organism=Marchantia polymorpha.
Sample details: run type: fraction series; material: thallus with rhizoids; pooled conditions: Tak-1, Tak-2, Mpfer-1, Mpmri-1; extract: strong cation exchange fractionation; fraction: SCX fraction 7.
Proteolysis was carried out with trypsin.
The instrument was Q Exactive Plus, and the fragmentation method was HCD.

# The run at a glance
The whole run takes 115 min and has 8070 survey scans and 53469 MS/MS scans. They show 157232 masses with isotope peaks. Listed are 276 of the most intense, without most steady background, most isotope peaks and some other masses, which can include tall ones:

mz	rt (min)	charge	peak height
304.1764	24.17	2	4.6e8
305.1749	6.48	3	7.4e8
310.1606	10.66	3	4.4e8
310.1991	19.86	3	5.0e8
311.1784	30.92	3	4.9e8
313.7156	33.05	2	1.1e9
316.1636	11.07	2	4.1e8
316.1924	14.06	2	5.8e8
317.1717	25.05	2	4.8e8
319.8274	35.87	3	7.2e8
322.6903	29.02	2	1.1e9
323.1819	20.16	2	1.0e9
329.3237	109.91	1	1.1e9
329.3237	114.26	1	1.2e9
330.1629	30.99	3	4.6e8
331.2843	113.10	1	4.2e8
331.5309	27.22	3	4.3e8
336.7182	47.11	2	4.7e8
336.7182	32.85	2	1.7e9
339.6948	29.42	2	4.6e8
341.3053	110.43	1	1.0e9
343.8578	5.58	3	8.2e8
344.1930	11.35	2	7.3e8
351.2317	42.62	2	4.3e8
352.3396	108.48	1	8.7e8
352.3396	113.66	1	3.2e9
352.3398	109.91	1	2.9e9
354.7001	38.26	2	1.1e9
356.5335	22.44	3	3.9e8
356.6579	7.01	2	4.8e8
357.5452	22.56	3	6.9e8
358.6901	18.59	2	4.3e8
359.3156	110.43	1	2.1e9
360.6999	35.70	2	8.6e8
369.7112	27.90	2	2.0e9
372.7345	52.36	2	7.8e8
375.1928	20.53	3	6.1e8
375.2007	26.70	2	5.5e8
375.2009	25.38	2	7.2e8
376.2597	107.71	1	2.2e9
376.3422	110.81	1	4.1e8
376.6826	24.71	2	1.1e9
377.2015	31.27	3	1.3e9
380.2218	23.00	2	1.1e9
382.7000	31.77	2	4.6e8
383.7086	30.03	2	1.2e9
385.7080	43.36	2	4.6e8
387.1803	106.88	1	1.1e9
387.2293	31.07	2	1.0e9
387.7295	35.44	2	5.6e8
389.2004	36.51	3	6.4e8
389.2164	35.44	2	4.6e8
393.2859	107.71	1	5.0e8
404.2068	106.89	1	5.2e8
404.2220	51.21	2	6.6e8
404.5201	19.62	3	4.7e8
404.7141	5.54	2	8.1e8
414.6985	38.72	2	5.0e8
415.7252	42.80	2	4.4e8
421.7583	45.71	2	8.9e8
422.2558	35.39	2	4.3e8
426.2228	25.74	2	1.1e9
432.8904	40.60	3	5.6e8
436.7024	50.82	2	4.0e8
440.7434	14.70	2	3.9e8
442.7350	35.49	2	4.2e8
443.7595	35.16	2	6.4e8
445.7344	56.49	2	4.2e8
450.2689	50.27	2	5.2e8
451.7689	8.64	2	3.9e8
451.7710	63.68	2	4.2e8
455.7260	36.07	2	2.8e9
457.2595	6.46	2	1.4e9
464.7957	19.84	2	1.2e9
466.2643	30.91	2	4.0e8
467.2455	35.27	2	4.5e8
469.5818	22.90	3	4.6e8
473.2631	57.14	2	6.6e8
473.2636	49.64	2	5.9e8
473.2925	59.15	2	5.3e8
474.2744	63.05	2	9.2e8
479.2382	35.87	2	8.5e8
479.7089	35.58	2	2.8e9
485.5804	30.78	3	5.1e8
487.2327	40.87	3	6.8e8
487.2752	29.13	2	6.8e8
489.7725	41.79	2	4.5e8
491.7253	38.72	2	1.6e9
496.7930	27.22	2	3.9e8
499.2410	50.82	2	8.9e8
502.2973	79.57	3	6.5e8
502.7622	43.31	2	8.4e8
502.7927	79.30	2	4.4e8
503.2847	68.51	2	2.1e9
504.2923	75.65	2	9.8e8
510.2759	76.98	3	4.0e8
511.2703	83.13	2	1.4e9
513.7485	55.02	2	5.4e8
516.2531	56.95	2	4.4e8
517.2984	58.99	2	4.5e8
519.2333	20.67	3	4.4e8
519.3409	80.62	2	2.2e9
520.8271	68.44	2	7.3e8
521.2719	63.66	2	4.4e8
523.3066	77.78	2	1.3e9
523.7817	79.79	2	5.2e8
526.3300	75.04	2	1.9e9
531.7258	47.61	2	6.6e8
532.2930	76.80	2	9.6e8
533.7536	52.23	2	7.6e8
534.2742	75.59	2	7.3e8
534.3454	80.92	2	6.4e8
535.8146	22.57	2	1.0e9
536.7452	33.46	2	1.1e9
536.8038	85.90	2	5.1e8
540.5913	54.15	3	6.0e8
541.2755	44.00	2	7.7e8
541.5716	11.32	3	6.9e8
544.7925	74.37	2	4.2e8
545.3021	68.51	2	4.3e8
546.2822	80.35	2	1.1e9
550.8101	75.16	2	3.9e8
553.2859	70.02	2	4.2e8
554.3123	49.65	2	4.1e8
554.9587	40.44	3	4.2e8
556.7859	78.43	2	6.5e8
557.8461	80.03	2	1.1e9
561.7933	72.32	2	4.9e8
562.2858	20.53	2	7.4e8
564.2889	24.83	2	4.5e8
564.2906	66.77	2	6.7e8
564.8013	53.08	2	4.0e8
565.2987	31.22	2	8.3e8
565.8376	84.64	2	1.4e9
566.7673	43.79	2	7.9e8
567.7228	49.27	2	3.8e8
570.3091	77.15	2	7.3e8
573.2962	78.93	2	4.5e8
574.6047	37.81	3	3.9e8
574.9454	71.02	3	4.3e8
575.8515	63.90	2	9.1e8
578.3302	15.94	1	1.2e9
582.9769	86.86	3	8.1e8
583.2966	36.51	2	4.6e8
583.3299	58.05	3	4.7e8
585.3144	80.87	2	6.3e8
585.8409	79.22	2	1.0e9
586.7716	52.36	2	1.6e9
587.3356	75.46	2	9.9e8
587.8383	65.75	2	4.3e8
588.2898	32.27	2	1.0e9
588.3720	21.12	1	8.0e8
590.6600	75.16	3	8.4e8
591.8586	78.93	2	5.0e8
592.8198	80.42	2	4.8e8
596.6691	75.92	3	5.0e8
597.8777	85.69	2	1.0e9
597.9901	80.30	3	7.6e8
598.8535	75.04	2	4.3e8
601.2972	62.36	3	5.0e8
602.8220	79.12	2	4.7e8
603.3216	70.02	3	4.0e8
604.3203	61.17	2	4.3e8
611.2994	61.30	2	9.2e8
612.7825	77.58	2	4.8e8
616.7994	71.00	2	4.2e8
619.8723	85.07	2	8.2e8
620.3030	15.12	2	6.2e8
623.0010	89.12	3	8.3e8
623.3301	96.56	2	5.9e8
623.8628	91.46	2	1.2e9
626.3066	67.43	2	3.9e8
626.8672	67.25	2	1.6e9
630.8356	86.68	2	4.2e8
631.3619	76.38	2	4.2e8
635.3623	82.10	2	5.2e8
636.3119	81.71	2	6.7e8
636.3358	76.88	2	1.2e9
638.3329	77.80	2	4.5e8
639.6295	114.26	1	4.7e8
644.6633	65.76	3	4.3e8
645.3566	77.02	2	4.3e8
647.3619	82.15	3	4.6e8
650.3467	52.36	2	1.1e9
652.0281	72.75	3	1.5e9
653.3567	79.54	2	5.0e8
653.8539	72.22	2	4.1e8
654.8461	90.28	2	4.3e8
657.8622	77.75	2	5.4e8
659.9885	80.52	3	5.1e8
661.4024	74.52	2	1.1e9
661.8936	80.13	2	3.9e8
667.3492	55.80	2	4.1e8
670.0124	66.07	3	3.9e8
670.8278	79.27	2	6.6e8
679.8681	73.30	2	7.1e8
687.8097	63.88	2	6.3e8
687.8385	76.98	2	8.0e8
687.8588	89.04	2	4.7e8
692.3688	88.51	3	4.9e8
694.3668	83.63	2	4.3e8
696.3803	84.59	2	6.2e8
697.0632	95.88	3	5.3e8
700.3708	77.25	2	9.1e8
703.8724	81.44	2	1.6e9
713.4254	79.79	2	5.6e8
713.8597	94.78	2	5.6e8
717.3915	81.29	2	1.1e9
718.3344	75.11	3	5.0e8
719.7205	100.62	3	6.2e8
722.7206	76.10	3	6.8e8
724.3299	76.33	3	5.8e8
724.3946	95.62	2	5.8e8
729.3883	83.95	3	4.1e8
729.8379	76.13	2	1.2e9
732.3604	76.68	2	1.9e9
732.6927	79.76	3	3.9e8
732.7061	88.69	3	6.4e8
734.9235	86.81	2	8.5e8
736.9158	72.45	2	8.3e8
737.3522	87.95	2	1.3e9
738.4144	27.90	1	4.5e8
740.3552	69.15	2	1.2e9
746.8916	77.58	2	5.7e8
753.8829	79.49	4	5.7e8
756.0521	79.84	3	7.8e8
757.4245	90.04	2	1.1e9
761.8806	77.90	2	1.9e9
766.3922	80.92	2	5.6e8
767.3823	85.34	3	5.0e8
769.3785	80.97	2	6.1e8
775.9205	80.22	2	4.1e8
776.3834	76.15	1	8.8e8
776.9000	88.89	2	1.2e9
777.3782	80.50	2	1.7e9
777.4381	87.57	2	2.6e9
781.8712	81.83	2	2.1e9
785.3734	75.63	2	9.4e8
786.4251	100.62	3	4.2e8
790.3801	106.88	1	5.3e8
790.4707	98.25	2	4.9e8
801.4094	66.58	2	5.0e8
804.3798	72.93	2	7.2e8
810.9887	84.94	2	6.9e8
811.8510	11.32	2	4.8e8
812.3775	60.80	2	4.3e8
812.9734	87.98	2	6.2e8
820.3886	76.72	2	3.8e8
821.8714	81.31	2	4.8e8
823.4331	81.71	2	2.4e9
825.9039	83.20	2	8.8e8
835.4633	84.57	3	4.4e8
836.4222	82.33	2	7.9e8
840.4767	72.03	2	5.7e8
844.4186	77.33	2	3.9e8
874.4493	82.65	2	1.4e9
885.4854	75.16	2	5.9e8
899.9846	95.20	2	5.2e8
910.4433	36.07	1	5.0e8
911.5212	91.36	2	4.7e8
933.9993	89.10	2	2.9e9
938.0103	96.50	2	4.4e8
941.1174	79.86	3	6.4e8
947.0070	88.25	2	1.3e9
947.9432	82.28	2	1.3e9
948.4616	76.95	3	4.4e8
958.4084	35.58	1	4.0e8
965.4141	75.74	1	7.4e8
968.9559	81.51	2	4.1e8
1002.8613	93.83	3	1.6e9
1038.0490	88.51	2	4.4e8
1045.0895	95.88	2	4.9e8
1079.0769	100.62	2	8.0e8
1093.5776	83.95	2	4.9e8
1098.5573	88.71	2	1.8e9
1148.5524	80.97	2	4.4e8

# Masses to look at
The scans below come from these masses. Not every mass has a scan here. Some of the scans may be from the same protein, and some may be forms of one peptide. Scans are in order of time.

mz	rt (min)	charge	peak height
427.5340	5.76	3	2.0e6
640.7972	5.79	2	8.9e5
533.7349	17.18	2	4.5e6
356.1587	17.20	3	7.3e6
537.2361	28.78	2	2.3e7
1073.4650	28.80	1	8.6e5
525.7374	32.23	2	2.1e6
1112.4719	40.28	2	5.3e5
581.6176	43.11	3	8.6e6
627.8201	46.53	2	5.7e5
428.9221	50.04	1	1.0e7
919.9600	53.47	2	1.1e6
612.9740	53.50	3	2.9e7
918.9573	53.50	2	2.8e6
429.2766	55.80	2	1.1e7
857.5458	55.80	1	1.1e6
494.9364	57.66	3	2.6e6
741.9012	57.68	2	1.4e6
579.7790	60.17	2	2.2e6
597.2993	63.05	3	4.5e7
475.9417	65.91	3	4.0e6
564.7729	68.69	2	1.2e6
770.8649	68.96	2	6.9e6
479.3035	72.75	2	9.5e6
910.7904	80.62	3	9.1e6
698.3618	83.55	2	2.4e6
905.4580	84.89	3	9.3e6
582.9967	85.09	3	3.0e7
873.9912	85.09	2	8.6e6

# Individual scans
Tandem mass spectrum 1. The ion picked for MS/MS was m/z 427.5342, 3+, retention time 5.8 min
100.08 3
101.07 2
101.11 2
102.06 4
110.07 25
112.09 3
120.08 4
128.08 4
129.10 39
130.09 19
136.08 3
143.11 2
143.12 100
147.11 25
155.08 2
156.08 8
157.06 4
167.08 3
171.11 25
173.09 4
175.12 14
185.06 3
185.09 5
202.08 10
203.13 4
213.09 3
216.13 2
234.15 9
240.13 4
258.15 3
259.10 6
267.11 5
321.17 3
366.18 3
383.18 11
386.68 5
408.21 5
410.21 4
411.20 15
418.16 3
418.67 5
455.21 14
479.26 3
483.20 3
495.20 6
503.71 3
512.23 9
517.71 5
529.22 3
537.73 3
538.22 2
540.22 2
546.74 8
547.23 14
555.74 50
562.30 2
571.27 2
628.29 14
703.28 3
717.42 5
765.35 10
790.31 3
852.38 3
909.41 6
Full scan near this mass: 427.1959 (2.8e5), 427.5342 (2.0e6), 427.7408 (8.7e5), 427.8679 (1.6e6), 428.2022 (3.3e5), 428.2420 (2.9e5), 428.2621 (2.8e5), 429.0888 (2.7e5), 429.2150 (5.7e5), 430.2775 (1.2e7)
Assignments:
101.11,imm. K
110.07,imm. H
129.10,y1-H2O
130.09,y1-NH3
136.08,imm. Y
143.12,a2
147.11,y1
171.11,b2
202.08,int. SN
216.13,y2-H2O
234.15,y2
240.13,b3-H2O
258.15,b3
259.10,int. SNG
321.17,y3
383.18,y7 2+
408.21,y4
411.20,b5-H2O
455.21,y9 2+
503.71,y10-NH3 2+
512.23,y10 2+
546.74,y11-H2O 2+
547.23,y11-NH3 2+
555.74,y11 2+
571.27,y5
628.29,y6
765.35,y7
852.38,y8
909.41,y9
Sequence: AVSNGSHGYSSSK
Match confidence: secure, 99%
Source protein: Beta-adaptin-like protein (AXG93_669s1180, A0A176WAC2)

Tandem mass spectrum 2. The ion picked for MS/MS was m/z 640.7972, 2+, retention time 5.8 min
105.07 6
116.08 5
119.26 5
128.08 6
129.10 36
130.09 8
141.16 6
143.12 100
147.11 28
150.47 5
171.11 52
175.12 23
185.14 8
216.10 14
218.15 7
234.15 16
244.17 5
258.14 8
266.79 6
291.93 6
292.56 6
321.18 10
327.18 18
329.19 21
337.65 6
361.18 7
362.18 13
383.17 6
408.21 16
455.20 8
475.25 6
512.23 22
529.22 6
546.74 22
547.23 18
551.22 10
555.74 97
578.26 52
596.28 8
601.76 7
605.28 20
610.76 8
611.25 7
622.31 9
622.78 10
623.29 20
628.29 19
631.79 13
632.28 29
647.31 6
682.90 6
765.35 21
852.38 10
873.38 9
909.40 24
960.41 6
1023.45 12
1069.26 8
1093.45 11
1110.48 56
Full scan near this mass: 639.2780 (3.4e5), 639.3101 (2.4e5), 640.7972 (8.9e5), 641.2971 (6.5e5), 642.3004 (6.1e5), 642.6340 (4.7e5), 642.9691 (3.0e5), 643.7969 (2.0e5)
The same neutral mass as scan 1, at another charge and at about the same time. The peaks in common include scan 1's y4, y6, y7, y8, y9, y9 2+, y10 2+ and y11 2+.
Assignments:
129.10,y1-H2O
130.09,y1-NH3
143.12,a2
147.11,y1
171.11,b2
234.15,y2
258.14,b3
321.18,y3
408.21,y4
455.20,y9 2+
512.23,y10 2+
546.74,y11-H2O 2+
547.23,y11-NH3 2+
555.74,y11 2+
596.28,y12-H2O 2+
605.28,y12 2+
628.29,y6
631.79,precursor-H2O 2+
632.28,precursor-NH3 2+
765.35,y7
852.38,y8
873.38,b9
909.40,y9
960.41,b10
1023.45,y10
1093.45,y11-NH3
1110.48,y11
Sequence: AVSNGSHGYSSSK
Match confidence: secure, 99%
Source protein: Beta-adaptin-like protein (AXG93_669s1180, A0A176WAC2)

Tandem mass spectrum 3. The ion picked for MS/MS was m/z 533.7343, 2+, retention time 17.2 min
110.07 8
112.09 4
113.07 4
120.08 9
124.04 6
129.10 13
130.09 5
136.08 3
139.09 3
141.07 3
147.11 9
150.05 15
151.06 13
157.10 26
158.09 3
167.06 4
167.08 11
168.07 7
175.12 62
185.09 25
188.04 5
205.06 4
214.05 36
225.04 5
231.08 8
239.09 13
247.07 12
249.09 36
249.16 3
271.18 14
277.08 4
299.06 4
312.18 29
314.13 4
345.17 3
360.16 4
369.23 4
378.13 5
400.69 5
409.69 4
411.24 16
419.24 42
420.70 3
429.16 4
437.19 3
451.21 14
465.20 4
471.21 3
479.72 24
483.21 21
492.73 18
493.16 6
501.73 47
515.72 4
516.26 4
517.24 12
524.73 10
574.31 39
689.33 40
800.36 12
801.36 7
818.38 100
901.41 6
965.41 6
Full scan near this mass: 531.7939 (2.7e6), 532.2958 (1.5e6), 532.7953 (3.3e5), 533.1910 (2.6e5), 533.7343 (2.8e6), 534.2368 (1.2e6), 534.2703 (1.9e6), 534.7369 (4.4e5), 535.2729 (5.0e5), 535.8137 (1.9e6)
Assignments:
110.07,imm. H
112.09,imm. R-NH3
136.08,imm. Y
158.09,y1-NH3
175.12,y1
185.09,b2-CH4SO
231.08,b2-H2O
249.09,b2
277.08,int. M[+15.9949]E
312.18,y2
314.13,b3-CH4SO
345.17,y5 2+
378.13,b3
400.69,y6-H2O 2+
409.69,y6 2+
411.24,y3
429.16,b4-CH4SO
451.21,y7-CH4SO 2+
483.21,y7 2+
493.16,b4
501.73,precursor-CH4SO 2+
524.73,precursor-H2O 2+
574.31,y4
689.33,y5
800.36,y6-H2O
801.36,y6-NH3
818.38,y6
901.41,y7-CH4SO
965.41,y7
Sequence: TM[+15.9949]EDYVHR
Match confidence: secure, 99%
Source protein: RNA helicase (AXG93_2035s1410, A0A176VQ24)

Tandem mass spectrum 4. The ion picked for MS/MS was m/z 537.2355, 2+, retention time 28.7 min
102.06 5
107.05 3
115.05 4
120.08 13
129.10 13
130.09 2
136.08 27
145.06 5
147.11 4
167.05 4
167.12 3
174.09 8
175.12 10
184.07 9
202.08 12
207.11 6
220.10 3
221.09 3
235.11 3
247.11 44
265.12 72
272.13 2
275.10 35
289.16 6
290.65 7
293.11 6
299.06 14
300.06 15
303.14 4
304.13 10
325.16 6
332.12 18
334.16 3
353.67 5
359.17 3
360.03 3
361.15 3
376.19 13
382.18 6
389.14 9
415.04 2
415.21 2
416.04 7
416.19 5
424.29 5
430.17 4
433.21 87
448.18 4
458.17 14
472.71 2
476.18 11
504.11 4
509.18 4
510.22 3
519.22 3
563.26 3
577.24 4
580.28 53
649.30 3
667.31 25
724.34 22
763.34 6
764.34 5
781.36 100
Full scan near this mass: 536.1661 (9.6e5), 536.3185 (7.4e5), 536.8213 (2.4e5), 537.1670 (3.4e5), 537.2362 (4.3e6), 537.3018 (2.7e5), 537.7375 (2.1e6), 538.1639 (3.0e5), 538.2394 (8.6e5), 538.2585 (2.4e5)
Assignments:
102.06,a1
115.05,int. GG
120.08,imm. F
136.08,imm. Y
145.06,int. GS
174.09,int. SN-CO
175.12,y1
184.07,int. SN-H2O
202.08,int. SN
207.11,int. SF-CO
221.09,int. YG
235.11,int. SF
265.12,a2
272.13,y2-NH3
275.10,b2-H2O
289.16,y2
290.65,y5 2+
293.11,b2
325.16,y6-H2O 2+
332.12,b3-H2O
334.16,y6 2+
353.67,y7-H2O 2+
359.17,y3-NH3
376.19,y3
382.18,y8-H2O 2+
389.14,b4-H2O
415.21,y4-H2O
416.19,y4-NH3
433.21,y4
472.71,y9 2+
476.18,b5-H2O
563.26,y5-NH3
580.28,y5
649.30,y6-H2O
667.31,y6
724.34,y7
763.34,y8-H2O
764.34,y8-NH3
781.36,y8
Sequence: EYGGSFGSNR
Match confidence: secure, 99%
Source protein: RNA helicase (AXG93_2035s1410, A0A176VQ24)

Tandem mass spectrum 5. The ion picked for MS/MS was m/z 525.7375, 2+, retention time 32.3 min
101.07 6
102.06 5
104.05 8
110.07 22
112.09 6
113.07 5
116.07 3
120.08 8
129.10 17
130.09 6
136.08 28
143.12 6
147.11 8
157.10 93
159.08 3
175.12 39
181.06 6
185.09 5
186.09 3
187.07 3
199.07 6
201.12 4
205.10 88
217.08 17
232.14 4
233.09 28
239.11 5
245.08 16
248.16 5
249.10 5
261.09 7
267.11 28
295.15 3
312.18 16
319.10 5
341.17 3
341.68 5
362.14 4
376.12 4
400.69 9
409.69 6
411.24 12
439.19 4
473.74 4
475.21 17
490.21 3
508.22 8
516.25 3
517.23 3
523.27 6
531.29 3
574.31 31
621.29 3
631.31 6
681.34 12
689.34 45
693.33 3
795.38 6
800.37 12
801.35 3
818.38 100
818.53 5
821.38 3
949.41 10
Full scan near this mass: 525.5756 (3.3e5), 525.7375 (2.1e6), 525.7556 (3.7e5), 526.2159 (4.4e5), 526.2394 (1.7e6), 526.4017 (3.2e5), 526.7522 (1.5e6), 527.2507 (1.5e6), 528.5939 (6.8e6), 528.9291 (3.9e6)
Against scan 3, this peptide measures about 15.99 Da lighter. Recurring here: that scan's y1, y2, y3, y4, y5, y6 and y6 2+. Shifted by that mass, divided by the ion's charge: scan 3's b2 to 233.09, b3 to 362.14, y7 to 949.41, y7 2+ to 475.21.
Assignments:
102.06,imm. E
104.05,imm. M
110.07,imm. H
112.09,imm. R-NH3
136.08,imm. Y
175.12,y1
205.10,a2
217.08,int. ED-CO
233.09,b2
245.08,int. ED
261.09,int. ME
295.15,y2-NH3
312.18,y2
362.14,b3
376.12,int. MED
400.69,y6-H2O 2+
409.69,y6 2+
411.24,y3
475.21,y7 2+
517.23,precursor-NH3 2+
574.31,y4
689.34,y5
800.37,y6-H2O
801.35,y6-NH3
818.38,y6
949.41,y7
Sequence: TMEDYVHR
Match confidence: secure, 99%
Source protein: RNA helicase (AXG93_2035s1410, A0A176VQ24)

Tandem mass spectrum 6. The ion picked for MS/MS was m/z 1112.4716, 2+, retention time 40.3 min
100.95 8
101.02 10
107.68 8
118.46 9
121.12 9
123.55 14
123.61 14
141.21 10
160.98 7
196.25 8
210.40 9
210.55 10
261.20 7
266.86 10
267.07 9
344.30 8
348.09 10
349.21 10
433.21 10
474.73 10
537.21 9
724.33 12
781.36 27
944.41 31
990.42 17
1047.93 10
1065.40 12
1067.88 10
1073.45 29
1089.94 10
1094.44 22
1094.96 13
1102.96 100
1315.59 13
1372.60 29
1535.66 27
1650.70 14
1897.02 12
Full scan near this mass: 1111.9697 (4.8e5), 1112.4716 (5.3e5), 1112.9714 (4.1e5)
Assignments:
433.21,y4
724.33,y7
781.36,y8
944.41,y9
990.42,y20 2+
1073.45,y10
1102.96,precursor-H2O 2+
1315.59,y13
1372.60,y14
1535.66,y15
1650.70,y16
Sequence: ENGGSQDYGGGKEYGGSFGSNR picked at isotope +1
Match confidence: favoured, 70%
Close rivals: EN[+0.9840]GGSQDYGGGKEYGGSFGSNR (outside chance, 15%)
The extra dalton could be deamidation or an isotope peak.
Source protein: RNA helicase (AXG93_2035s1410, A0A176VQ24)

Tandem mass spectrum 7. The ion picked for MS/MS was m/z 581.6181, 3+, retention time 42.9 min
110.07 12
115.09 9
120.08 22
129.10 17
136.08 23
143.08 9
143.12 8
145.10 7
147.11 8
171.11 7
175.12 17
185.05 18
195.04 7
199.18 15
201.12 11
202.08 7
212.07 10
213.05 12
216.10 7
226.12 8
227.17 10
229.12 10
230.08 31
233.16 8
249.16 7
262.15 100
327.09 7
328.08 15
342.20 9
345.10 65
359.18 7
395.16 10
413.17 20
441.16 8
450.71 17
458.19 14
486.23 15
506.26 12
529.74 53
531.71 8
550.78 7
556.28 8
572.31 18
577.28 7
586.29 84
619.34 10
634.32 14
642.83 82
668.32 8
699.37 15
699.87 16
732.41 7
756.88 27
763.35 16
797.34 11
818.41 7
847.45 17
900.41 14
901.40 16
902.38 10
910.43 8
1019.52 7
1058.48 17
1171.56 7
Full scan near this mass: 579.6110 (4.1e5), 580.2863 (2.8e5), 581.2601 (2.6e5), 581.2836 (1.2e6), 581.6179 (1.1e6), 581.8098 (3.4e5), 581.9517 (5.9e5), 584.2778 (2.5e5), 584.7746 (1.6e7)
Assignments:
110.07,imm. H
175.12,y1
199.18,int. LL-CO
201.12,int. LS
202.08,a2
212.07,b2-H2O
213.05,b2-NH3
227.17,int. LL
229.12,int. DL
230.08,b2
262.15,y2
327.09,b3-H2O
328.08,b3-NH3
342.20,int. DLL
345.10,b3
441.16,b4-NH3
450.71,y7 2+
458.19,b4
486.23,y8 2+
529.74,y9 2+
577.28,y10-H2O 2+
586.29,y10 2+
634.32,y5
642.83,y11 2+
699.37,y12 2+
699.87,y12 2+ M+1
756.88,y13 2+
763.35,y6
900.41,y7
1058.48,y9
1171.56,y10
Sequence: DNDLLLSAHEKEDSR picked at isotope +1
Match confidence: secure, 99%
Source protein: Beta-adaptin-like protein (AXG93_669s1180, A0A176WAC2)

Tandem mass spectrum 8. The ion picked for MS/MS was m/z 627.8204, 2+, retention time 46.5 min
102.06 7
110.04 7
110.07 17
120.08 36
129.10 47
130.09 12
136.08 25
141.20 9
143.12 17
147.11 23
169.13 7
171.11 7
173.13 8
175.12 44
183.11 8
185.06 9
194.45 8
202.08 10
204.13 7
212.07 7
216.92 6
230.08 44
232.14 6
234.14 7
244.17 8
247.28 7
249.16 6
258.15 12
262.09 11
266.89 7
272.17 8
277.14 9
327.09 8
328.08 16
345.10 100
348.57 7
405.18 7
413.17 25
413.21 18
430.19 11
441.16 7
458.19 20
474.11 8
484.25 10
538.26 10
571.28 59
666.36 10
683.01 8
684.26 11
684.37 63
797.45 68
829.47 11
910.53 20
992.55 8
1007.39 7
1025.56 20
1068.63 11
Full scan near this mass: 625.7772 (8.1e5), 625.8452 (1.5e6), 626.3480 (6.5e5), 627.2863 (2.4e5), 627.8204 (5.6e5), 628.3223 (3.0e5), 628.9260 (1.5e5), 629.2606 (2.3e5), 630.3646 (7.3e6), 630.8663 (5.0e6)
Assignments:
102.06,imm. E
110.07,imm. H
129.10,y1-H2O
130.09,y1-NH3
147.11,y1
202.08,a2
212.07,b2-H2O
230.08,b2
258.15,y2-H2O
277.14,y5-H2O 2+
327.09,b3-H2O
328.08,b3-NH3
345.10,b3
413.21,y3
430.19,a4
441.16,b4-NH3
458.19,b4
484.25,y4
666.36,y6-H2O
797.45,y7
910.53,y8
1025.56,y9
Sequence: DNDLLLSAHEK
Match confidence: secure, 99%
Source protein: Beta-adaptin-like protein (AXG93_669s1180, A0A176WAC2)

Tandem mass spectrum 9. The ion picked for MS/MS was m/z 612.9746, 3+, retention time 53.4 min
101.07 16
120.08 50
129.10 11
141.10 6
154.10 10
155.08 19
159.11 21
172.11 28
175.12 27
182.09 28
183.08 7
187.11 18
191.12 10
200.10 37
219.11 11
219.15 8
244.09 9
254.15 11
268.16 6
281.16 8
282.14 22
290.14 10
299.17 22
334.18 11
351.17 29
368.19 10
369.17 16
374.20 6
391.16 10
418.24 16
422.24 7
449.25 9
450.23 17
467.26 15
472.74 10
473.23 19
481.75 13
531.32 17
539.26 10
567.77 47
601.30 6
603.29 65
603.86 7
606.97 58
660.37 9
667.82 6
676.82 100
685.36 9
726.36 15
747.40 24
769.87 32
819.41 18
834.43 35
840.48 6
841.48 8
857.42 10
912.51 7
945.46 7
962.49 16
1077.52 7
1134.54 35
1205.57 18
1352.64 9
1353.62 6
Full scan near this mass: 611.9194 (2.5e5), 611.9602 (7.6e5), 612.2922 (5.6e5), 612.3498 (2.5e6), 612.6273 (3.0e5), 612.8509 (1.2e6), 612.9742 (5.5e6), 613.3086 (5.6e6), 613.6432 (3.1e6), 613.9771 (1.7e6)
Assignments:
101.07,a1
120.08,imm. F
159.11,int. VS-CO
172.11,a2
175.12,y1
182.09,b2-H2O
183.08,b2-NH3
187.11,int. VS
191.12,int. FA-CO
200.10,b2
219.11,int. FA
244.09,int. DQ
281.16,b3-H2O
282.14,b3-NH3
290.14,y2
299.17,b3
334.18,int. SVF
368.19,b4-H2O
369.17,b4-NH3
374.20,y6 2+
391.16,int. FAGD
418.24,y3
467.26,b5-H2O
472.74,y8-H2O 2+
473.23,y8-NH3 2+
481.75,y8 2+
531.32,y4
539.26,y9 2+
567.77,y10 2+
603.29,y11 2+
606.97,precursor-H2O 3+
660.37,y5
667.82,y12-H2O 2+
676.82,y12 2+
685.36,b7-H2O
726.36,y13 2+
747.40,y6
769.87,y14 2+
819.41,y15 2+
834.43,y7
857.42,b9-H2O
945.46,y8-NH3
962.49,y8
1077.52,y9
1134.54,y10
1205.57,y11
1352.64,y12
Sequence: QAVSVFAGDQSSEIKDR
Match confidence: secure, 99%
Source protein: Beta-adaptin-like protein (AXG93_669s1180, A0A176WAC2)

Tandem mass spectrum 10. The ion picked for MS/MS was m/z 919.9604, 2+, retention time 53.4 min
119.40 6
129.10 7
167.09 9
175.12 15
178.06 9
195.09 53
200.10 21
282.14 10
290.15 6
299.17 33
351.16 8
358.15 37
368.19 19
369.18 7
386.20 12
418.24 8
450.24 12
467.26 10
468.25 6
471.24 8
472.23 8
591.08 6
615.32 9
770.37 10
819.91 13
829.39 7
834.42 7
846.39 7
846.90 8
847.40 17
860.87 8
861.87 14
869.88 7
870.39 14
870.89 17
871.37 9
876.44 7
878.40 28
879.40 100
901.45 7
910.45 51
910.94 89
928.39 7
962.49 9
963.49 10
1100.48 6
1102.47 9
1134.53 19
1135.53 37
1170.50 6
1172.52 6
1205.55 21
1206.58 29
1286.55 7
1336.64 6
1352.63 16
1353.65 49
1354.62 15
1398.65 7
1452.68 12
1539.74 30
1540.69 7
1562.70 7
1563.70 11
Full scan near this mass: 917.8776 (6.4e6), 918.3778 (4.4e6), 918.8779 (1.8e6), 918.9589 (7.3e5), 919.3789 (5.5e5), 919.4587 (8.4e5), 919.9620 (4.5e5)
Assignments:
175.12,y1
200.10,b2
282.14,b3-NH3
290.15,y2
299.17,b3
368.19,b4-H2O
386.20,b4
418.24,y3
467.26,b5-H2O
468.25,b5-NH3
834.42,y7
910.45,precursor-NH3 2+
910.94,precursor-NH3 2+ M+1
962.49,y8
963.49,y8 M+1
1134.53,y10
1135.53,y10 M+1
1205.55,y11
1352.63,y12
Sequence: QAVSVFAGDQSSEIKDR picked at isotope +2
Match confidence: secure, 99%
Source protein: Beta-adaptin-like protein (AXG93_669s1180, A0A176WAC2)

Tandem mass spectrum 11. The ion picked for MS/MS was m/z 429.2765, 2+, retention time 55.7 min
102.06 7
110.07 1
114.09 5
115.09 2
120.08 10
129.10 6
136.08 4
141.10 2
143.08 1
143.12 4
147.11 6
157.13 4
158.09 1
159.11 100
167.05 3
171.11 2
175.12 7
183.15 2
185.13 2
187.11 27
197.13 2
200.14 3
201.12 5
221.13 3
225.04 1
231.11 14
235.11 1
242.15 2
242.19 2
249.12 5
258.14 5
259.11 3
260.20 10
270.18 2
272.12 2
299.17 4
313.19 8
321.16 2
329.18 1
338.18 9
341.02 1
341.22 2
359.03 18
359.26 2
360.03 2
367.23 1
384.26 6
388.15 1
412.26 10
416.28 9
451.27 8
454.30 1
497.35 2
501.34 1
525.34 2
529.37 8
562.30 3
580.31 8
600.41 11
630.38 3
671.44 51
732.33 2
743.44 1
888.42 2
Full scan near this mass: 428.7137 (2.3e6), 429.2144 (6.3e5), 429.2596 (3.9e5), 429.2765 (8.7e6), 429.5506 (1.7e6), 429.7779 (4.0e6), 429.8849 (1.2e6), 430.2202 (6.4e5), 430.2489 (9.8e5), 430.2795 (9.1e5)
Assignments:
115.09,int. AA-CO
129.10,y1-H2O
143.08,int. AA
143.12,int. VA-CO
147.11,y1
157.13,int. AI-CO
159.11,a2
171.11,int. VA
185.13,int. AI
187.11,b2
242.15,int. VAA
242.19,y2-H2O
258.14,b3
260.20,y2
270.18,int. IGV
313.19,int. AAIG
329.18,b4
341.22,int. AIGV
359.26,y3
416.28,y4
529.37,y5
600.41,y6
671.44,y7
Sequence: SVAAIGVLK
Match confidence: secure, 99%
Source protein: Beta-adaptin-like protein (AXG93_669s1180, A0A176WAC2)

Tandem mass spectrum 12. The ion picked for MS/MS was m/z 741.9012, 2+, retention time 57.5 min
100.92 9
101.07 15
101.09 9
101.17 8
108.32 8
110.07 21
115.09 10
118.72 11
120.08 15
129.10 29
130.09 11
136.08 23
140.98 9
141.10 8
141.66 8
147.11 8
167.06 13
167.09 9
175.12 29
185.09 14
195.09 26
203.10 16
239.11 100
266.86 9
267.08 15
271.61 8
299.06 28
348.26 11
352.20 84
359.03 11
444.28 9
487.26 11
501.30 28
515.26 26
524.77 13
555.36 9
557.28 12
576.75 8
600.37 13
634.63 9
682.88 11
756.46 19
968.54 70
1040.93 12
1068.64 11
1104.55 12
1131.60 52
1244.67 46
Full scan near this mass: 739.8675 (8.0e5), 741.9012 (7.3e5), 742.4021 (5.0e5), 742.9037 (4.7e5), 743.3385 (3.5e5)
Assignments:
110.07,imm. H
129.10,y1-H2O
130.09,y1-NH3
136.08,imm. Y
147.11,y1
239.11,b2
352.20,b3
444.28,y4
487.26,a4
501.30,y5
515.26,b4
600.37,y6
756.46,y8
968.54,y10
1131.60,y11
1244.67,y12
Sequence: THLYPDGVVGPTVK
Match confidence: secure, 99%
Source protein: Isochorismatase-like domain-containing protein (AXG93_3457s1410, A0A176VZI1)

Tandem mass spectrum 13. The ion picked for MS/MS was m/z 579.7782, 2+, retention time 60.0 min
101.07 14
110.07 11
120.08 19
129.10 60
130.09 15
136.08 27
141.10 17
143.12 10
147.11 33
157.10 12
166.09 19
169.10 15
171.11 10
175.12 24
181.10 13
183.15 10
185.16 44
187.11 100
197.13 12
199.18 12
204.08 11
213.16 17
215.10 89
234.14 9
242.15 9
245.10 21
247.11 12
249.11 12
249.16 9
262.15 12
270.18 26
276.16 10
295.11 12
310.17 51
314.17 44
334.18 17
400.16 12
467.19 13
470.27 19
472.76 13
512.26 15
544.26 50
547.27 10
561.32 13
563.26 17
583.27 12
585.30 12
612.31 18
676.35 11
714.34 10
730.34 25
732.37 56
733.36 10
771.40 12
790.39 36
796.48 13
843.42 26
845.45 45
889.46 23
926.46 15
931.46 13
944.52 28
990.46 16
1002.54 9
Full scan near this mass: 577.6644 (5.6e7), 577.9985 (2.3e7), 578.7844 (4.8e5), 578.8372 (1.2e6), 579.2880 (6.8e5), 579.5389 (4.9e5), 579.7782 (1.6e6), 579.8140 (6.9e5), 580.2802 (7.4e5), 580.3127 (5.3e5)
Assignments:
120.08,imm. F
129.10,y1-H2O
130.09,y1-NH3
136.08,imm. Y
141.10,a2
147.11,y1
169.10,b2
310.17,y2
512.26,y9-CH4SO 2+
544.26,y9 2+
583.27,y5
730.34,y6
843.42,y7
926.46,y8-CH4SO
990.46,y8
Sequence: APM[+15.9949]LFASDYK
Match confidence: secure, 99%
Source protein: Beta-adaptin-like protein (AXG93_669s1180, A0A176WAC2)
Probable co-eluting peptide: DVVIFDHVSK (2+), giving b2 215.10, y2 234.14, b3 314.17, y4 470.27, y5 585.30, y6 732.37, y7 845.45, y8 944.52

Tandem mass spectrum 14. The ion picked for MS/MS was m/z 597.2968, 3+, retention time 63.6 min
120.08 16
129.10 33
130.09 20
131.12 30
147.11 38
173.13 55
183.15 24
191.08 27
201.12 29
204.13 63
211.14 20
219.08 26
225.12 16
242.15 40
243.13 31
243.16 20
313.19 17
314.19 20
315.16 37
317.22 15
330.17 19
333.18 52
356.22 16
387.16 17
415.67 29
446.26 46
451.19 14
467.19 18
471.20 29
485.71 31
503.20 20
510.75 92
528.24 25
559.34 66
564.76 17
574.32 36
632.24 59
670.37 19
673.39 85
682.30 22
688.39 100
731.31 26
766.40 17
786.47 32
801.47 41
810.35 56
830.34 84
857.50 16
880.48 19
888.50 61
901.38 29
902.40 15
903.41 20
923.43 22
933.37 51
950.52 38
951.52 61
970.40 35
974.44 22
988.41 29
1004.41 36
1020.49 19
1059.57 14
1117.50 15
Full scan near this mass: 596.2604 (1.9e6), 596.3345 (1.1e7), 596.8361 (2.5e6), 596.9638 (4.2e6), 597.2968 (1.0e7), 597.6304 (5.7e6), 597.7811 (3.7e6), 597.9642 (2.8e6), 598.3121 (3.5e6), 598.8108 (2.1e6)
Assignments:
129.10,y1-H2O
130.09,y1-NH3
147.11,y1
317.22,y3
467.19,b8 2+
503.20,b4
574.32,y5
632.24,b5
673.39,y6
731.31,b6
786.47,y7
857.50,y8
933.37,b8
1004.41,b9
1059.57,y10
1117.50,b10
Sequence: ARC[+57.0215]DEVSDALVEQGLK
Match confidence: secure, 98%
Source protein: RNA helicase (AXG93_2035s1410, A0A176VQ24)
Probable co-eluting peptide: M[+15.9949]SHVSTGGGASLELLEGK (3+), giving y2 204.13, y3 333.18, y4 446.26, b4 471.20, y5 559.34, y6 688.39, y7 801.47, b9 830.34, y8 888.50, b10 901.38, b11 988.41

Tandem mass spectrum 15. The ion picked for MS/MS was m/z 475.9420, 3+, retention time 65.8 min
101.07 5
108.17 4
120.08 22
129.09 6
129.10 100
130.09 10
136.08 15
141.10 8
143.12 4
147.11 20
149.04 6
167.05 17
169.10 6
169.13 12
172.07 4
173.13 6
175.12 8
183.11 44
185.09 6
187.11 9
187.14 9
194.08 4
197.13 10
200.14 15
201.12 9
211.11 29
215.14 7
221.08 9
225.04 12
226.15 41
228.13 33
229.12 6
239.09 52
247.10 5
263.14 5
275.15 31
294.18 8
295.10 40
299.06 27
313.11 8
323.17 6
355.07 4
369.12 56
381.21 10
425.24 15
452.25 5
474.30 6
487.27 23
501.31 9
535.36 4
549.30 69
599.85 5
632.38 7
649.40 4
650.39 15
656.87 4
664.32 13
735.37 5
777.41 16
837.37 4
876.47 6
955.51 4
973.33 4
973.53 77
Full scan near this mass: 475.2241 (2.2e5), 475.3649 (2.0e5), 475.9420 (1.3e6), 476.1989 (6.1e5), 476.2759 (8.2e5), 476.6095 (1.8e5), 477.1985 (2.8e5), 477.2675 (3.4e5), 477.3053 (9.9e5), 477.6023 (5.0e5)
Assignments:
120.08,imm. F
129.10,y1-H2O
130.09,y1-NH3
147.11,y1
200.14,a2
211.11,b2-NH3
228.13,b2
275.15,y5 2+
294.18,y2
381.21,y3
425.24,int. PVLD
452.25,y4
487.27,y9 2+
535.36,int. PKPVL
549.30,y5
599.85,y11 2+
632.38,b6-NH3
649.40,b6
650.39,int. PKPVLD
656.87,y12 2+
664.32,y6
777.41,y7
973.53,y9
Sequence: LNPKPVLDPASFK
Match confidence: secure, 99%
Source protein: Beta-adaptin-like protein (AXG93_669s1180, A0A176WAC2)

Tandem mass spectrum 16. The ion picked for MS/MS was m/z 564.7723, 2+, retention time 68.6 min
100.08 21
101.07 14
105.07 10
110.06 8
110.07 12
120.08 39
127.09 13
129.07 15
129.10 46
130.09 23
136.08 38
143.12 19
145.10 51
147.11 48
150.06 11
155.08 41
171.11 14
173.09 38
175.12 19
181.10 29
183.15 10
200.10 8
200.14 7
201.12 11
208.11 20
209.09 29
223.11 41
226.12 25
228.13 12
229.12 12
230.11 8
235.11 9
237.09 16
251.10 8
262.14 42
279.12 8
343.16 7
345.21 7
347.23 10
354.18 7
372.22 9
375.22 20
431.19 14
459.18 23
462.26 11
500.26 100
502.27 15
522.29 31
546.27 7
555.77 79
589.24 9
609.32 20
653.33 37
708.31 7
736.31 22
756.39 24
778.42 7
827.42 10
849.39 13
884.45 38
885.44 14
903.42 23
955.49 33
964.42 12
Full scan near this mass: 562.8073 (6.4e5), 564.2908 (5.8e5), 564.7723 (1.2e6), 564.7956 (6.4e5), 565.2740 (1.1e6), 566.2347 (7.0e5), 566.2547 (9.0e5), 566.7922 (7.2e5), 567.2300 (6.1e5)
Assignments:
101.07,a1
120.08,imm. F
129.10,y1-H2O
130.09,y1-NH3
136.08,imm. Y
147.11,y1
208.11,b2-H2O
209.09,b2-NH3
226.12,b2
262.14,y2
375.22,y3
459.18,b4-NH3
522.29,y4
555.77,precursor-H2O 2+
589.24,b5-H2O
653.33,y5
736.31,b6-H2O
849.39,b7-H2O
903.42,y7
964.42,b8-H2O
Sequence: QPSYMFLDK
Match confidence: secure, 99%
Source protein: Beta-adaptin-like protein (AXG93_669s1180, A0A176WAC2)

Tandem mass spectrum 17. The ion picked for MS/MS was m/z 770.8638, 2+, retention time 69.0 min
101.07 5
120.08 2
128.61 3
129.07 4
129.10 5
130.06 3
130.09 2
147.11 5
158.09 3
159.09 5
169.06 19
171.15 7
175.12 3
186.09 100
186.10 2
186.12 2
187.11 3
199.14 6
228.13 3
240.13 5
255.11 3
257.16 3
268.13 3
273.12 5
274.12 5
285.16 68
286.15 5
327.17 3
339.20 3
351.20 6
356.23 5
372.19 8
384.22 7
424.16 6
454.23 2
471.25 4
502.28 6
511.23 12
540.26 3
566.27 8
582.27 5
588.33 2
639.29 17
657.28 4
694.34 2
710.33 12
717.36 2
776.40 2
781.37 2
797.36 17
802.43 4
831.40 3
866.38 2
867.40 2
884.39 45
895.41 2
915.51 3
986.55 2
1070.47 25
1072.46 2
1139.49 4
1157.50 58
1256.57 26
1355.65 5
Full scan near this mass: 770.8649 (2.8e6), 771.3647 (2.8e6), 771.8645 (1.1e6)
Assignments:
101.07,imm. Q
120.08,imm. F
129.07,int. AG
129.10,y1-H2O
130.09,y1-NH3
147.11,y1
158.09,a2
159.09,imm. W
169.06,b2-NH3
171.15,int. VV-CO
186.09,b2
187.11,int. VS
199.14,int. VV
228.13,int. QV
257.16,a3
268.13,b3-NH3
274.12,int. SW
285.16,b3
351.20,y3
356.23,a4
384.22,b4
454.23,b5-NH3
471.25,b5
511.23,y4
582.27,y5
639.29,y6
710.33,y7
797.36,y8
831.40,b8
866.38,y9-H2O
884.39,y9
1070.47,y10
1139.49,y11-H2O
1157.50,y11
1256.57,y12
1355.65,y13
Sequence: GQVVSWSSAGAC[+57.0215]GFK
Match confidence: secure, 99%
Source protein: Small ribosomal subunit protein uS11c (rps11, P06364)

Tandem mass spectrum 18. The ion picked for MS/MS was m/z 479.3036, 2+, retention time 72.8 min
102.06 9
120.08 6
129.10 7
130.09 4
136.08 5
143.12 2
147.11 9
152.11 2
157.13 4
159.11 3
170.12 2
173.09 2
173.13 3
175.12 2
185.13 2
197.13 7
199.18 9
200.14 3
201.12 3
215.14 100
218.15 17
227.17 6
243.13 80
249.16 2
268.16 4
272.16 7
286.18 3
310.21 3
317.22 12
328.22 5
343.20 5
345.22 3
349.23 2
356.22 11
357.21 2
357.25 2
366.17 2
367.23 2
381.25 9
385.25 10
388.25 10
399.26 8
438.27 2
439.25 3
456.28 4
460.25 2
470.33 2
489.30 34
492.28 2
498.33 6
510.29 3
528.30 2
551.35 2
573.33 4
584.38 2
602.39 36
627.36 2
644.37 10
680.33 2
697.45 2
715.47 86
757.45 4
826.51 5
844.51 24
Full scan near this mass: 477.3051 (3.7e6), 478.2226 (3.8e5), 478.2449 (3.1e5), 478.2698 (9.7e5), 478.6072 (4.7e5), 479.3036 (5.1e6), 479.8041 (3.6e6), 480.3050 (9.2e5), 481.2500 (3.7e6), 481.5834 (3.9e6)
Assignments:
102.06,imm. E
129.10,y1-H2O
130.09,y1-NH3
147.11,y1
173.09,int. TA
199.18,int. LL-CO
200.14,y2-H2O
201.12,y2-NH3
215.14,a2
218.15,y2
227.17,int. LL
243.13,b2
268.16,int. LTA-H2O
272.16,int. TAV
286.18,int. LTA
317.22,y3
328.22,a3
343.20,int. TAVA
349.23,y7-H2O 2+
356.22,b3
385.25,int. LTAV
388.25,y4
399.26,int. LLTA
489.30,y5
584.38,y6-H2O
602.39,y6
697.45,y7-H2O
715.47,y7
826.51,y8-H2O
844.51,y8
Sequence: LELLTAVAK
Match confidence: secure, 99%
Source protein: Beta-adaptin-like protein (AXG93_669s1180, A0A176WAC2)

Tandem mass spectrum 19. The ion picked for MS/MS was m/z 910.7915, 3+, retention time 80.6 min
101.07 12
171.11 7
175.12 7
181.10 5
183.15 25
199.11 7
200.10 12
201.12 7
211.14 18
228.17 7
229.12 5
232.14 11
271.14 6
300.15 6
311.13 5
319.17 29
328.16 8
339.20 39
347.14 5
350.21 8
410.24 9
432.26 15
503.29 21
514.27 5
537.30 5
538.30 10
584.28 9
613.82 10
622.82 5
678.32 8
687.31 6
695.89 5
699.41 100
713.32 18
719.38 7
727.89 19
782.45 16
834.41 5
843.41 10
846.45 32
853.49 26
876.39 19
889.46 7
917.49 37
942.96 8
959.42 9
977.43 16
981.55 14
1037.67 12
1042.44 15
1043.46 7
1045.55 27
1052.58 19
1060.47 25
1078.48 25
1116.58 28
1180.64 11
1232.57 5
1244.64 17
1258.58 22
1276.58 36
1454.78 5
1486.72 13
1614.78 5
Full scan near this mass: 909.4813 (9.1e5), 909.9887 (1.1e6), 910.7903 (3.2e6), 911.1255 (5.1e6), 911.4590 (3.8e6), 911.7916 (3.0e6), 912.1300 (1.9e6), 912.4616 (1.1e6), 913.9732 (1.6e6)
Assignments:
101.07,imm. Q
171.11,int. VA
175.12,y1
181.10,int. TP-H2O
183.15,int. PI-CO
199.11,int. TP
200.10,int. QA
201.12,a2
211.14,int. PI
229.12,b2
232.14,y2
271.14,int. AQA
300.15,b3
319.17,y3
328.16,int. QAQ
339.20,int. PIQ
347.14,int. QAM[+15.9949]
350.21,y7 2+
410.24,int. PIQA
432.26,y4
503.29,y5
514.27,y10-H2O 2+
537.30,int. PTPIQ
538.30,int. PIQAQ
584.28,b5
613.82,y12-H2O 2+
622.82,y12 2+
678.32,b12-H2O 2+
695.89,y14-CH4SO 2+
699.41,y7
713.32,b6
719.38,y14-NH3 2+
727.89,y14 2+
782.45,y8-CH4SO
834.41,b15-H2O 2+
843.41,b15 2+
846.45,y8
853.49,y9-CH4SO
876.39,b7
889.46,precursor-CH4SO 3+
917.49,y9
942.96,b17 2+
959.42,b8-H2O
977.43,b8
981.55,y10-CH4SO
1045.55,y10
1052.58,y11-CH4SO
1060.47,b9-H2O
1078.48,b9
1116.58,y11
1180.64,y12-CH4SO
1244.64,y12
1258.58,b11-H2O
1276.58,b11
1454.78,y14
1486.72,b13
1614.78,b14
Sequence: DIAFHEYTTPTPIQAQAM[+15.9949]PVALSGR
Match confidence: secure, 99%
Source protein: RNA helicase (AXG93_2035s1410, A0A176VQ24)

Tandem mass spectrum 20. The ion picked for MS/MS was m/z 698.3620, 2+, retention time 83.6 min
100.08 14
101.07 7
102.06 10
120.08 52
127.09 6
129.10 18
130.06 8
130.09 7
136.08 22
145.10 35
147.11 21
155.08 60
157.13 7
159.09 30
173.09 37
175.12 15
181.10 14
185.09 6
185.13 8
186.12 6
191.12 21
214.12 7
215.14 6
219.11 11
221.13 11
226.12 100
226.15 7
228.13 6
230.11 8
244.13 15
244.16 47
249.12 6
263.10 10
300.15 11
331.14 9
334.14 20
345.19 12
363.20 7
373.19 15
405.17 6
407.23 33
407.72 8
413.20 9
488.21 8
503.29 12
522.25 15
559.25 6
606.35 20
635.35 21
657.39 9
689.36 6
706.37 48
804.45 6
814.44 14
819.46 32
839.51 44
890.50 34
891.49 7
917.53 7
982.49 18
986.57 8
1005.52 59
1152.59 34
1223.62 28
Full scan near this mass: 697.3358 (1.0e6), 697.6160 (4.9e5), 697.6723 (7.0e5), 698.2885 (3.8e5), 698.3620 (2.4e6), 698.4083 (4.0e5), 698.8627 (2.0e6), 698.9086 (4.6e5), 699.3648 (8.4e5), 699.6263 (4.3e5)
Assignments:
120.08,imm. F
129.10,y1-H2O
130.09,y1-NH3
136.08,imm. Y
145.10,a2
147.11,y1
155.08,b2-H2O
157.13,int. AL-CO
173.09,b2
185.13,int. AL
191.12,int. AF-CO
219.11,int. AF
226.12,b3-H2O
226.15,y2-H2O
244.13,b3
244.16,y2
263.10,int. FD
300.15,int. DAL
334.14,int. AFD
373.19,b4-H2O
405.17,int. AFDA
407.23,y3
488.21,b5-H2O
522.25,y4
559.25,b6-H2O
689.36,precursor-H2O 2+
706.37,y6
819.46,y7
890.50,y8
1005.52,y9
1152.59,y10
1223.62,y11
Sequence: ATAFDALALDYPK
Match confidence: secure, 99%
Source protein: Isochorismatase-like domain-containing protein (AXG93_3457s1410, A0A176VZI1)

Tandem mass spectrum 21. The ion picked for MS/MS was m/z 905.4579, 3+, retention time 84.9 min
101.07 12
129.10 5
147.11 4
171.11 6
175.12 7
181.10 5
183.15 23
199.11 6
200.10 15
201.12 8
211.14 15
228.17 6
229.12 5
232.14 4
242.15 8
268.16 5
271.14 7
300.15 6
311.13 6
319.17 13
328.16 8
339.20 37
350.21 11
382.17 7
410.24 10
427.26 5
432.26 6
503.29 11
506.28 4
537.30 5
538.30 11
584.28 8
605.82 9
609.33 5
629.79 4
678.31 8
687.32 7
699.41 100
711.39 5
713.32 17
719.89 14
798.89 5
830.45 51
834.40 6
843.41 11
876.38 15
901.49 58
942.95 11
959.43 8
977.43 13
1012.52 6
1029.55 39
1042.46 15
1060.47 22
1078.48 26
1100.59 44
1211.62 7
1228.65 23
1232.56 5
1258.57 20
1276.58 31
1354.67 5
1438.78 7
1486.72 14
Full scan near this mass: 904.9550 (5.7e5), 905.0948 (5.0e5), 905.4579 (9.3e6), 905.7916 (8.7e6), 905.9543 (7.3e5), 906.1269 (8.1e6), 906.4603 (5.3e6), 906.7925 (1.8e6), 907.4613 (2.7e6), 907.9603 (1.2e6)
Compared with scan 19, this peptide measures about 16.00 Da lighter. Recurring here: that scan's b17 2+, y1, y2, y3, y4, y5, y7 and y7 2+. Moved by the same mass: that scan's y8 to 830.45, y9 to 901.49, y10 to 1029.55, y11 to 1100.59, y12 to 1228.65.
Assignments:
101.07,imm. Q
171.11,int. VA
175.12,y1
181.10,int. TP-H2O
183.15,int. PI-CO
199.11,int. TP
200.10,int. QA
201.12,a2
211.14,int. PI
229.12,b2
232.14,y2
242.15,int. IQ
268.16,int. PVA
271.14,int. AQA
300.15,b3
319.17,y3
328.16,int. QAQ
339.20,int. PIQ
350.21,y7 2+
410.24,int. PIQA
432.26,y4
503.29,y5
506.28,y10-H2O 2+
537.30,int. PTPIQ
538.30,int. PIQAQ
584.28,b5
605.82,y12-H2O 2+
609.33,int. PIQAQA
629.79,b11-H2O 2+
678.31,b12-H2O 2+
687.32,b12 2+
699.41,y7
711.39,y14-NH3 2+
713.32,b6
719.89,y14 2+
798.89,b14-H2O 2+
830.45,y8
834.40,b15-H2O 2+
843.41,b15 2+
876.38,b7
901.49,y9
942.95,b17 2+
959.43,b8-H2O
977.43,b8
1012.52,y10-NH3
1029.55,y10
1060.47,b9-H2O
1078.48,b9
1100.59,y11
1211.62,y12-NH3
1228.65,y12
1258.57,b11-H2O
1276.58,b11
1438.78,y14
1486.72,b13
Sequence: DIAFHEYTTPTPIQAQAMPVALSGR
Match confidence: secure, 99%
Source protein: RNA helicase (AXG93_2035s1410, A0A176VQ24)

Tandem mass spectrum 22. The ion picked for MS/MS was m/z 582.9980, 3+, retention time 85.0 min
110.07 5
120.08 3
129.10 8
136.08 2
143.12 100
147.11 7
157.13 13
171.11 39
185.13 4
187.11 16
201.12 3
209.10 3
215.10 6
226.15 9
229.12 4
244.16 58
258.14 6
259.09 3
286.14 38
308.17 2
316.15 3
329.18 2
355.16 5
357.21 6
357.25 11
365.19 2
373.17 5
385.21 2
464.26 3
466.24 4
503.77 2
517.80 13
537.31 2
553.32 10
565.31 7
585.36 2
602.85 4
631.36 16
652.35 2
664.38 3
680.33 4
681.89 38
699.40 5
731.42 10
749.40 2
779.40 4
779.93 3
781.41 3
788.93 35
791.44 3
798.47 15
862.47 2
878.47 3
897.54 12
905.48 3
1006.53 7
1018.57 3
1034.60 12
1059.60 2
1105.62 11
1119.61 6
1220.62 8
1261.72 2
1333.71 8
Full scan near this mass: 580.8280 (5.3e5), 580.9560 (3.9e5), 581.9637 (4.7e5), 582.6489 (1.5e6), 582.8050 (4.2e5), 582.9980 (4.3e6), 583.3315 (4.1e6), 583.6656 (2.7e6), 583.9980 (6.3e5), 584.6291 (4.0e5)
Assignments:
110.07,imm. H
129.10,y1-H2O
143.12,a2
147.11,y1
171.11,b2
187.11,int. DV-CO
201.12,int. VT
209.10,int. AH
215.10,int. DV
226.15,y2-H2O
229.12,int. LD
244.16,y2
258.14,a3
286.14,b3
308.17,int. VAH
316.15,int. DVT
329.18,int. TGVA
357.21,a4
357.25,y3
365.19,int. GVAH
373.17,int. DVTG
385.21,b4
517.80,y9 2+
553.32,y10 2+
585.36,y5
602.85,y11 2+
631.36,y12 2+
681.89,y13 2+
699.40,y6
731.42,y14 2+
779.93,y15-H2O 2+
788.93,y15 2+
798.47,y7
897.54,y8
1034.60,y9
1105.62,y10
1261.72,y12
Sequence: GLDVTGVAHVVNLDLPK
Match confidence: secure, 99%
Source protein: RNA helicase (AXG93_2035s1410, A0A176VQ24)

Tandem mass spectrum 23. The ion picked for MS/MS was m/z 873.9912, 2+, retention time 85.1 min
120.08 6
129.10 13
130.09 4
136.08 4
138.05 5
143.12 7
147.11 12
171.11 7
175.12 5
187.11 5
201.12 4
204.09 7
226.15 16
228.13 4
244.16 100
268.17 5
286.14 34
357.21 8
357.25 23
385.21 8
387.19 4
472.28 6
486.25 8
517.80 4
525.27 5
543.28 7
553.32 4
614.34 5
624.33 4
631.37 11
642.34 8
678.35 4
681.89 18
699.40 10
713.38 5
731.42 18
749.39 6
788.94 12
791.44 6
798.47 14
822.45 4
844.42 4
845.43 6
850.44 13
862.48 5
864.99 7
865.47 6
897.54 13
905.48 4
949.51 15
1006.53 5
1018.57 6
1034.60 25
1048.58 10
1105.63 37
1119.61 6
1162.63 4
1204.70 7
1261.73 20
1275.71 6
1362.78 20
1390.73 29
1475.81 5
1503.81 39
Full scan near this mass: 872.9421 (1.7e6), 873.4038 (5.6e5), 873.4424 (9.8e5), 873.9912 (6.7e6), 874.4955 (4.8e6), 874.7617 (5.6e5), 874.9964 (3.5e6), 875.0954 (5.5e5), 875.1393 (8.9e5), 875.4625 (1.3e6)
Same neutral mass as scan 22, at another charge and at about the same time. The peaks in common include that scan's y9 2+, y10, y10 2+, y12, y12 2+, y13 2+, y14 2+ and y15 2+.
Assignments:
129.10,y1-H2O
130.09,y1-NH3
143.12,a2
147.11,y1
171.11,b2
201.12,int. VT
226.15,y2-H2O
228.13,int. NL
244.16,y2
286.14,b3
357.21,a4
357.25,y3
385.21,b4
472.28,y4
486.25,b5
517.80,y9 2+
525.27,b6-H2O
543.28,b6
553.32,y10 2+
624.33,b7-H2O
631.37,y12 2+
642.34,b7
681.89,y13 2+
699.40,y6
713.38,b8
731.42,y14 2+
788.94,y15 2+
798.47,y7
822.45,a9
850.44,b9
864.99,precursor-H2O 2+
865.47,precursor-NH3 2+
897.54,y8
949.51,b10
1034.60,y9
1048.58,b11
1105.63,y10
1162.63,b12
1204.70,y11
1261.73,y12
1275.71,b13
1362.78,y13
1390.73,b14
1475.81,a15
1503.81,b15
Sequence: GLDVTGVAHVVNLDLPK
Match confidence: secure, 99%
Source protein: RNA helicase (AXG93_2035s1410, A0A176VQ24)

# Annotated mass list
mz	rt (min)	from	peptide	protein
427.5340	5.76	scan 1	AVSNGSHGYSSSK	Beta-adaptin-like protein (A0A176WAC2)
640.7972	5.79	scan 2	AVSNGSHGYSSSK	Beta-adaptin-like protein (A0A176WAC2)
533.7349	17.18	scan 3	TM[+15.9949]EDYVHR	RNA helicase (A0A176VQ24)
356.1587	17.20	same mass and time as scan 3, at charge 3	TM[+15.9949]EDYVHR	RNA helicase (A0A176VQ24)
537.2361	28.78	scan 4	EYGGSFGSNR	RNA helicase (A0A176VQ24)
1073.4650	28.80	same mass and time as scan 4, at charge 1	EYGGSFGSNR	RNA helicase (A0A176VQ24)
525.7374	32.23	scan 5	TMEDYVHR	RNA helicase (A0A176VQ24)
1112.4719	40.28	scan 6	ENGGSQDYGGGKEYGGSFGSNR picked at isotope +1 (uncertain)	RNA helicase (A0A176VQ24)
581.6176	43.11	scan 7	DNDLLLSAHEKEDSR picked at isotope +1	Beta-adaptin-like protein (A0A176WAC2)
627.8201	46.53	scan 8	DNDLLLSAHEK	Beta-adaptin-like protein (A0A176WAC2)
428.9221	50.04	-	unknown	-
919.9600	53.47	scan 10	QAVSVFAGDQSSEIKDR picked at isotope +2	Beta-adaptin-like protein (A0A176WAC2)
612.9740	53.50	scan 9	QAVSVFAGDQSSEIKDR	Beta-adaptin-like protein (A0A176WAC2)
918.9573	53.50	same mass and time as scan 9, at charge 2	QAVSVFAGDQSSEIKDR	Beta-adaptin-like protein (A0A176WAC2)
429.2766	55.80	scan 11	SVAAIGVLK	Beta-adaptin-like protein (A0A176WAC2)
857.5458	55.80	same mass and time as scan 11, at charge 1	SVAAIGVLK	Beta-adaptin-like protein (A0A176WAC2)
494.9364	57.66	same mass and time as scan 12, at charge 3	THLYPDGVVGPTVK	Isochorismatase-like domain-containing protein (A0A176VZI1)
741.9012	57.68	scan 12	THLYPDGVVGPTVK	Isochorismatase-like domain-containing protein (A0A176VZI1)
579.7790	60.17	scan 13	APM[+15.9949]LFASDYK	Beta-adaptin-like protein (A0A176WAC2)
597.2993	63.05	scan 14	ARC[+57.0215]DEVSDALVEQGLK	RNA helicase (A0A176VQ24)
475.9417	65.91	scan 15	LNPKPVLDPASFK	Beta-adaptin-like protein (A0A176WAC2)
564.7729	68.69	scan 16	QPSYMFLDK	Beta-adaptin-like protein (A0A176WAC2)
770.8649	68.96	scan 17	GQVVSWSSAGAC[+57.0215]GFK	rps11
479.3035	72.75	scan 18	LELLTAVAK	Beta-adaptin-like protein (A0A176WAC2)
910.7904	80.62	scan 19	DIAFHEYTTPTPIQAQAM[+15.9949]PVALSGR	RNA helicase (A0A176VQ24)
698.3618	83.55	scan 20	ATAFDALALDYPK	Isochorismatase-like domain-containing protein (A0A176VZI1)
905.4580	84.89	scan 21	DIAFHEYTTPTPIQAQAMPVALSGR	RNA helicase (A0A176VQ24)
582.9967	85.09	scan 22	GLDVTGVAHVVNLDLPK	RNA helicase (A0A176VQ24)
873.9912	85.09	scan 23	GLDVTGVAHVVNLDLPK	RNA helicase (A0A176VQ24)

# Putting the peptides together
- Scans 1, 2, 7, 8, 9, 10, 11, 13, 15, 16 and 18: 9 peptides of Beta-adaptin-like protein (AXG93_669s1180, A0A176WAC2). These scans cover residues 141-149, 321-330, 533-541, 596-612, 626-634, 669-696 and 763-775 of its 884 residues.
- Scans 3, 4, 5, 6, 14, 19, 21, 22 and 23: 6 peptides of RNA helicase (AXG93_2035s1410, A0A176VQ24). These scans cover residues 27-48, 221-245, 471-486 and 523-547 of its 654 residues.
- Scans 12 and 20: 2 peptides of Isochorismatase-like domain-containing protein (AXG93_3457s1410, A0A176VZI1). These scans cover residues 84-97 and 155-167 of its 206 residues.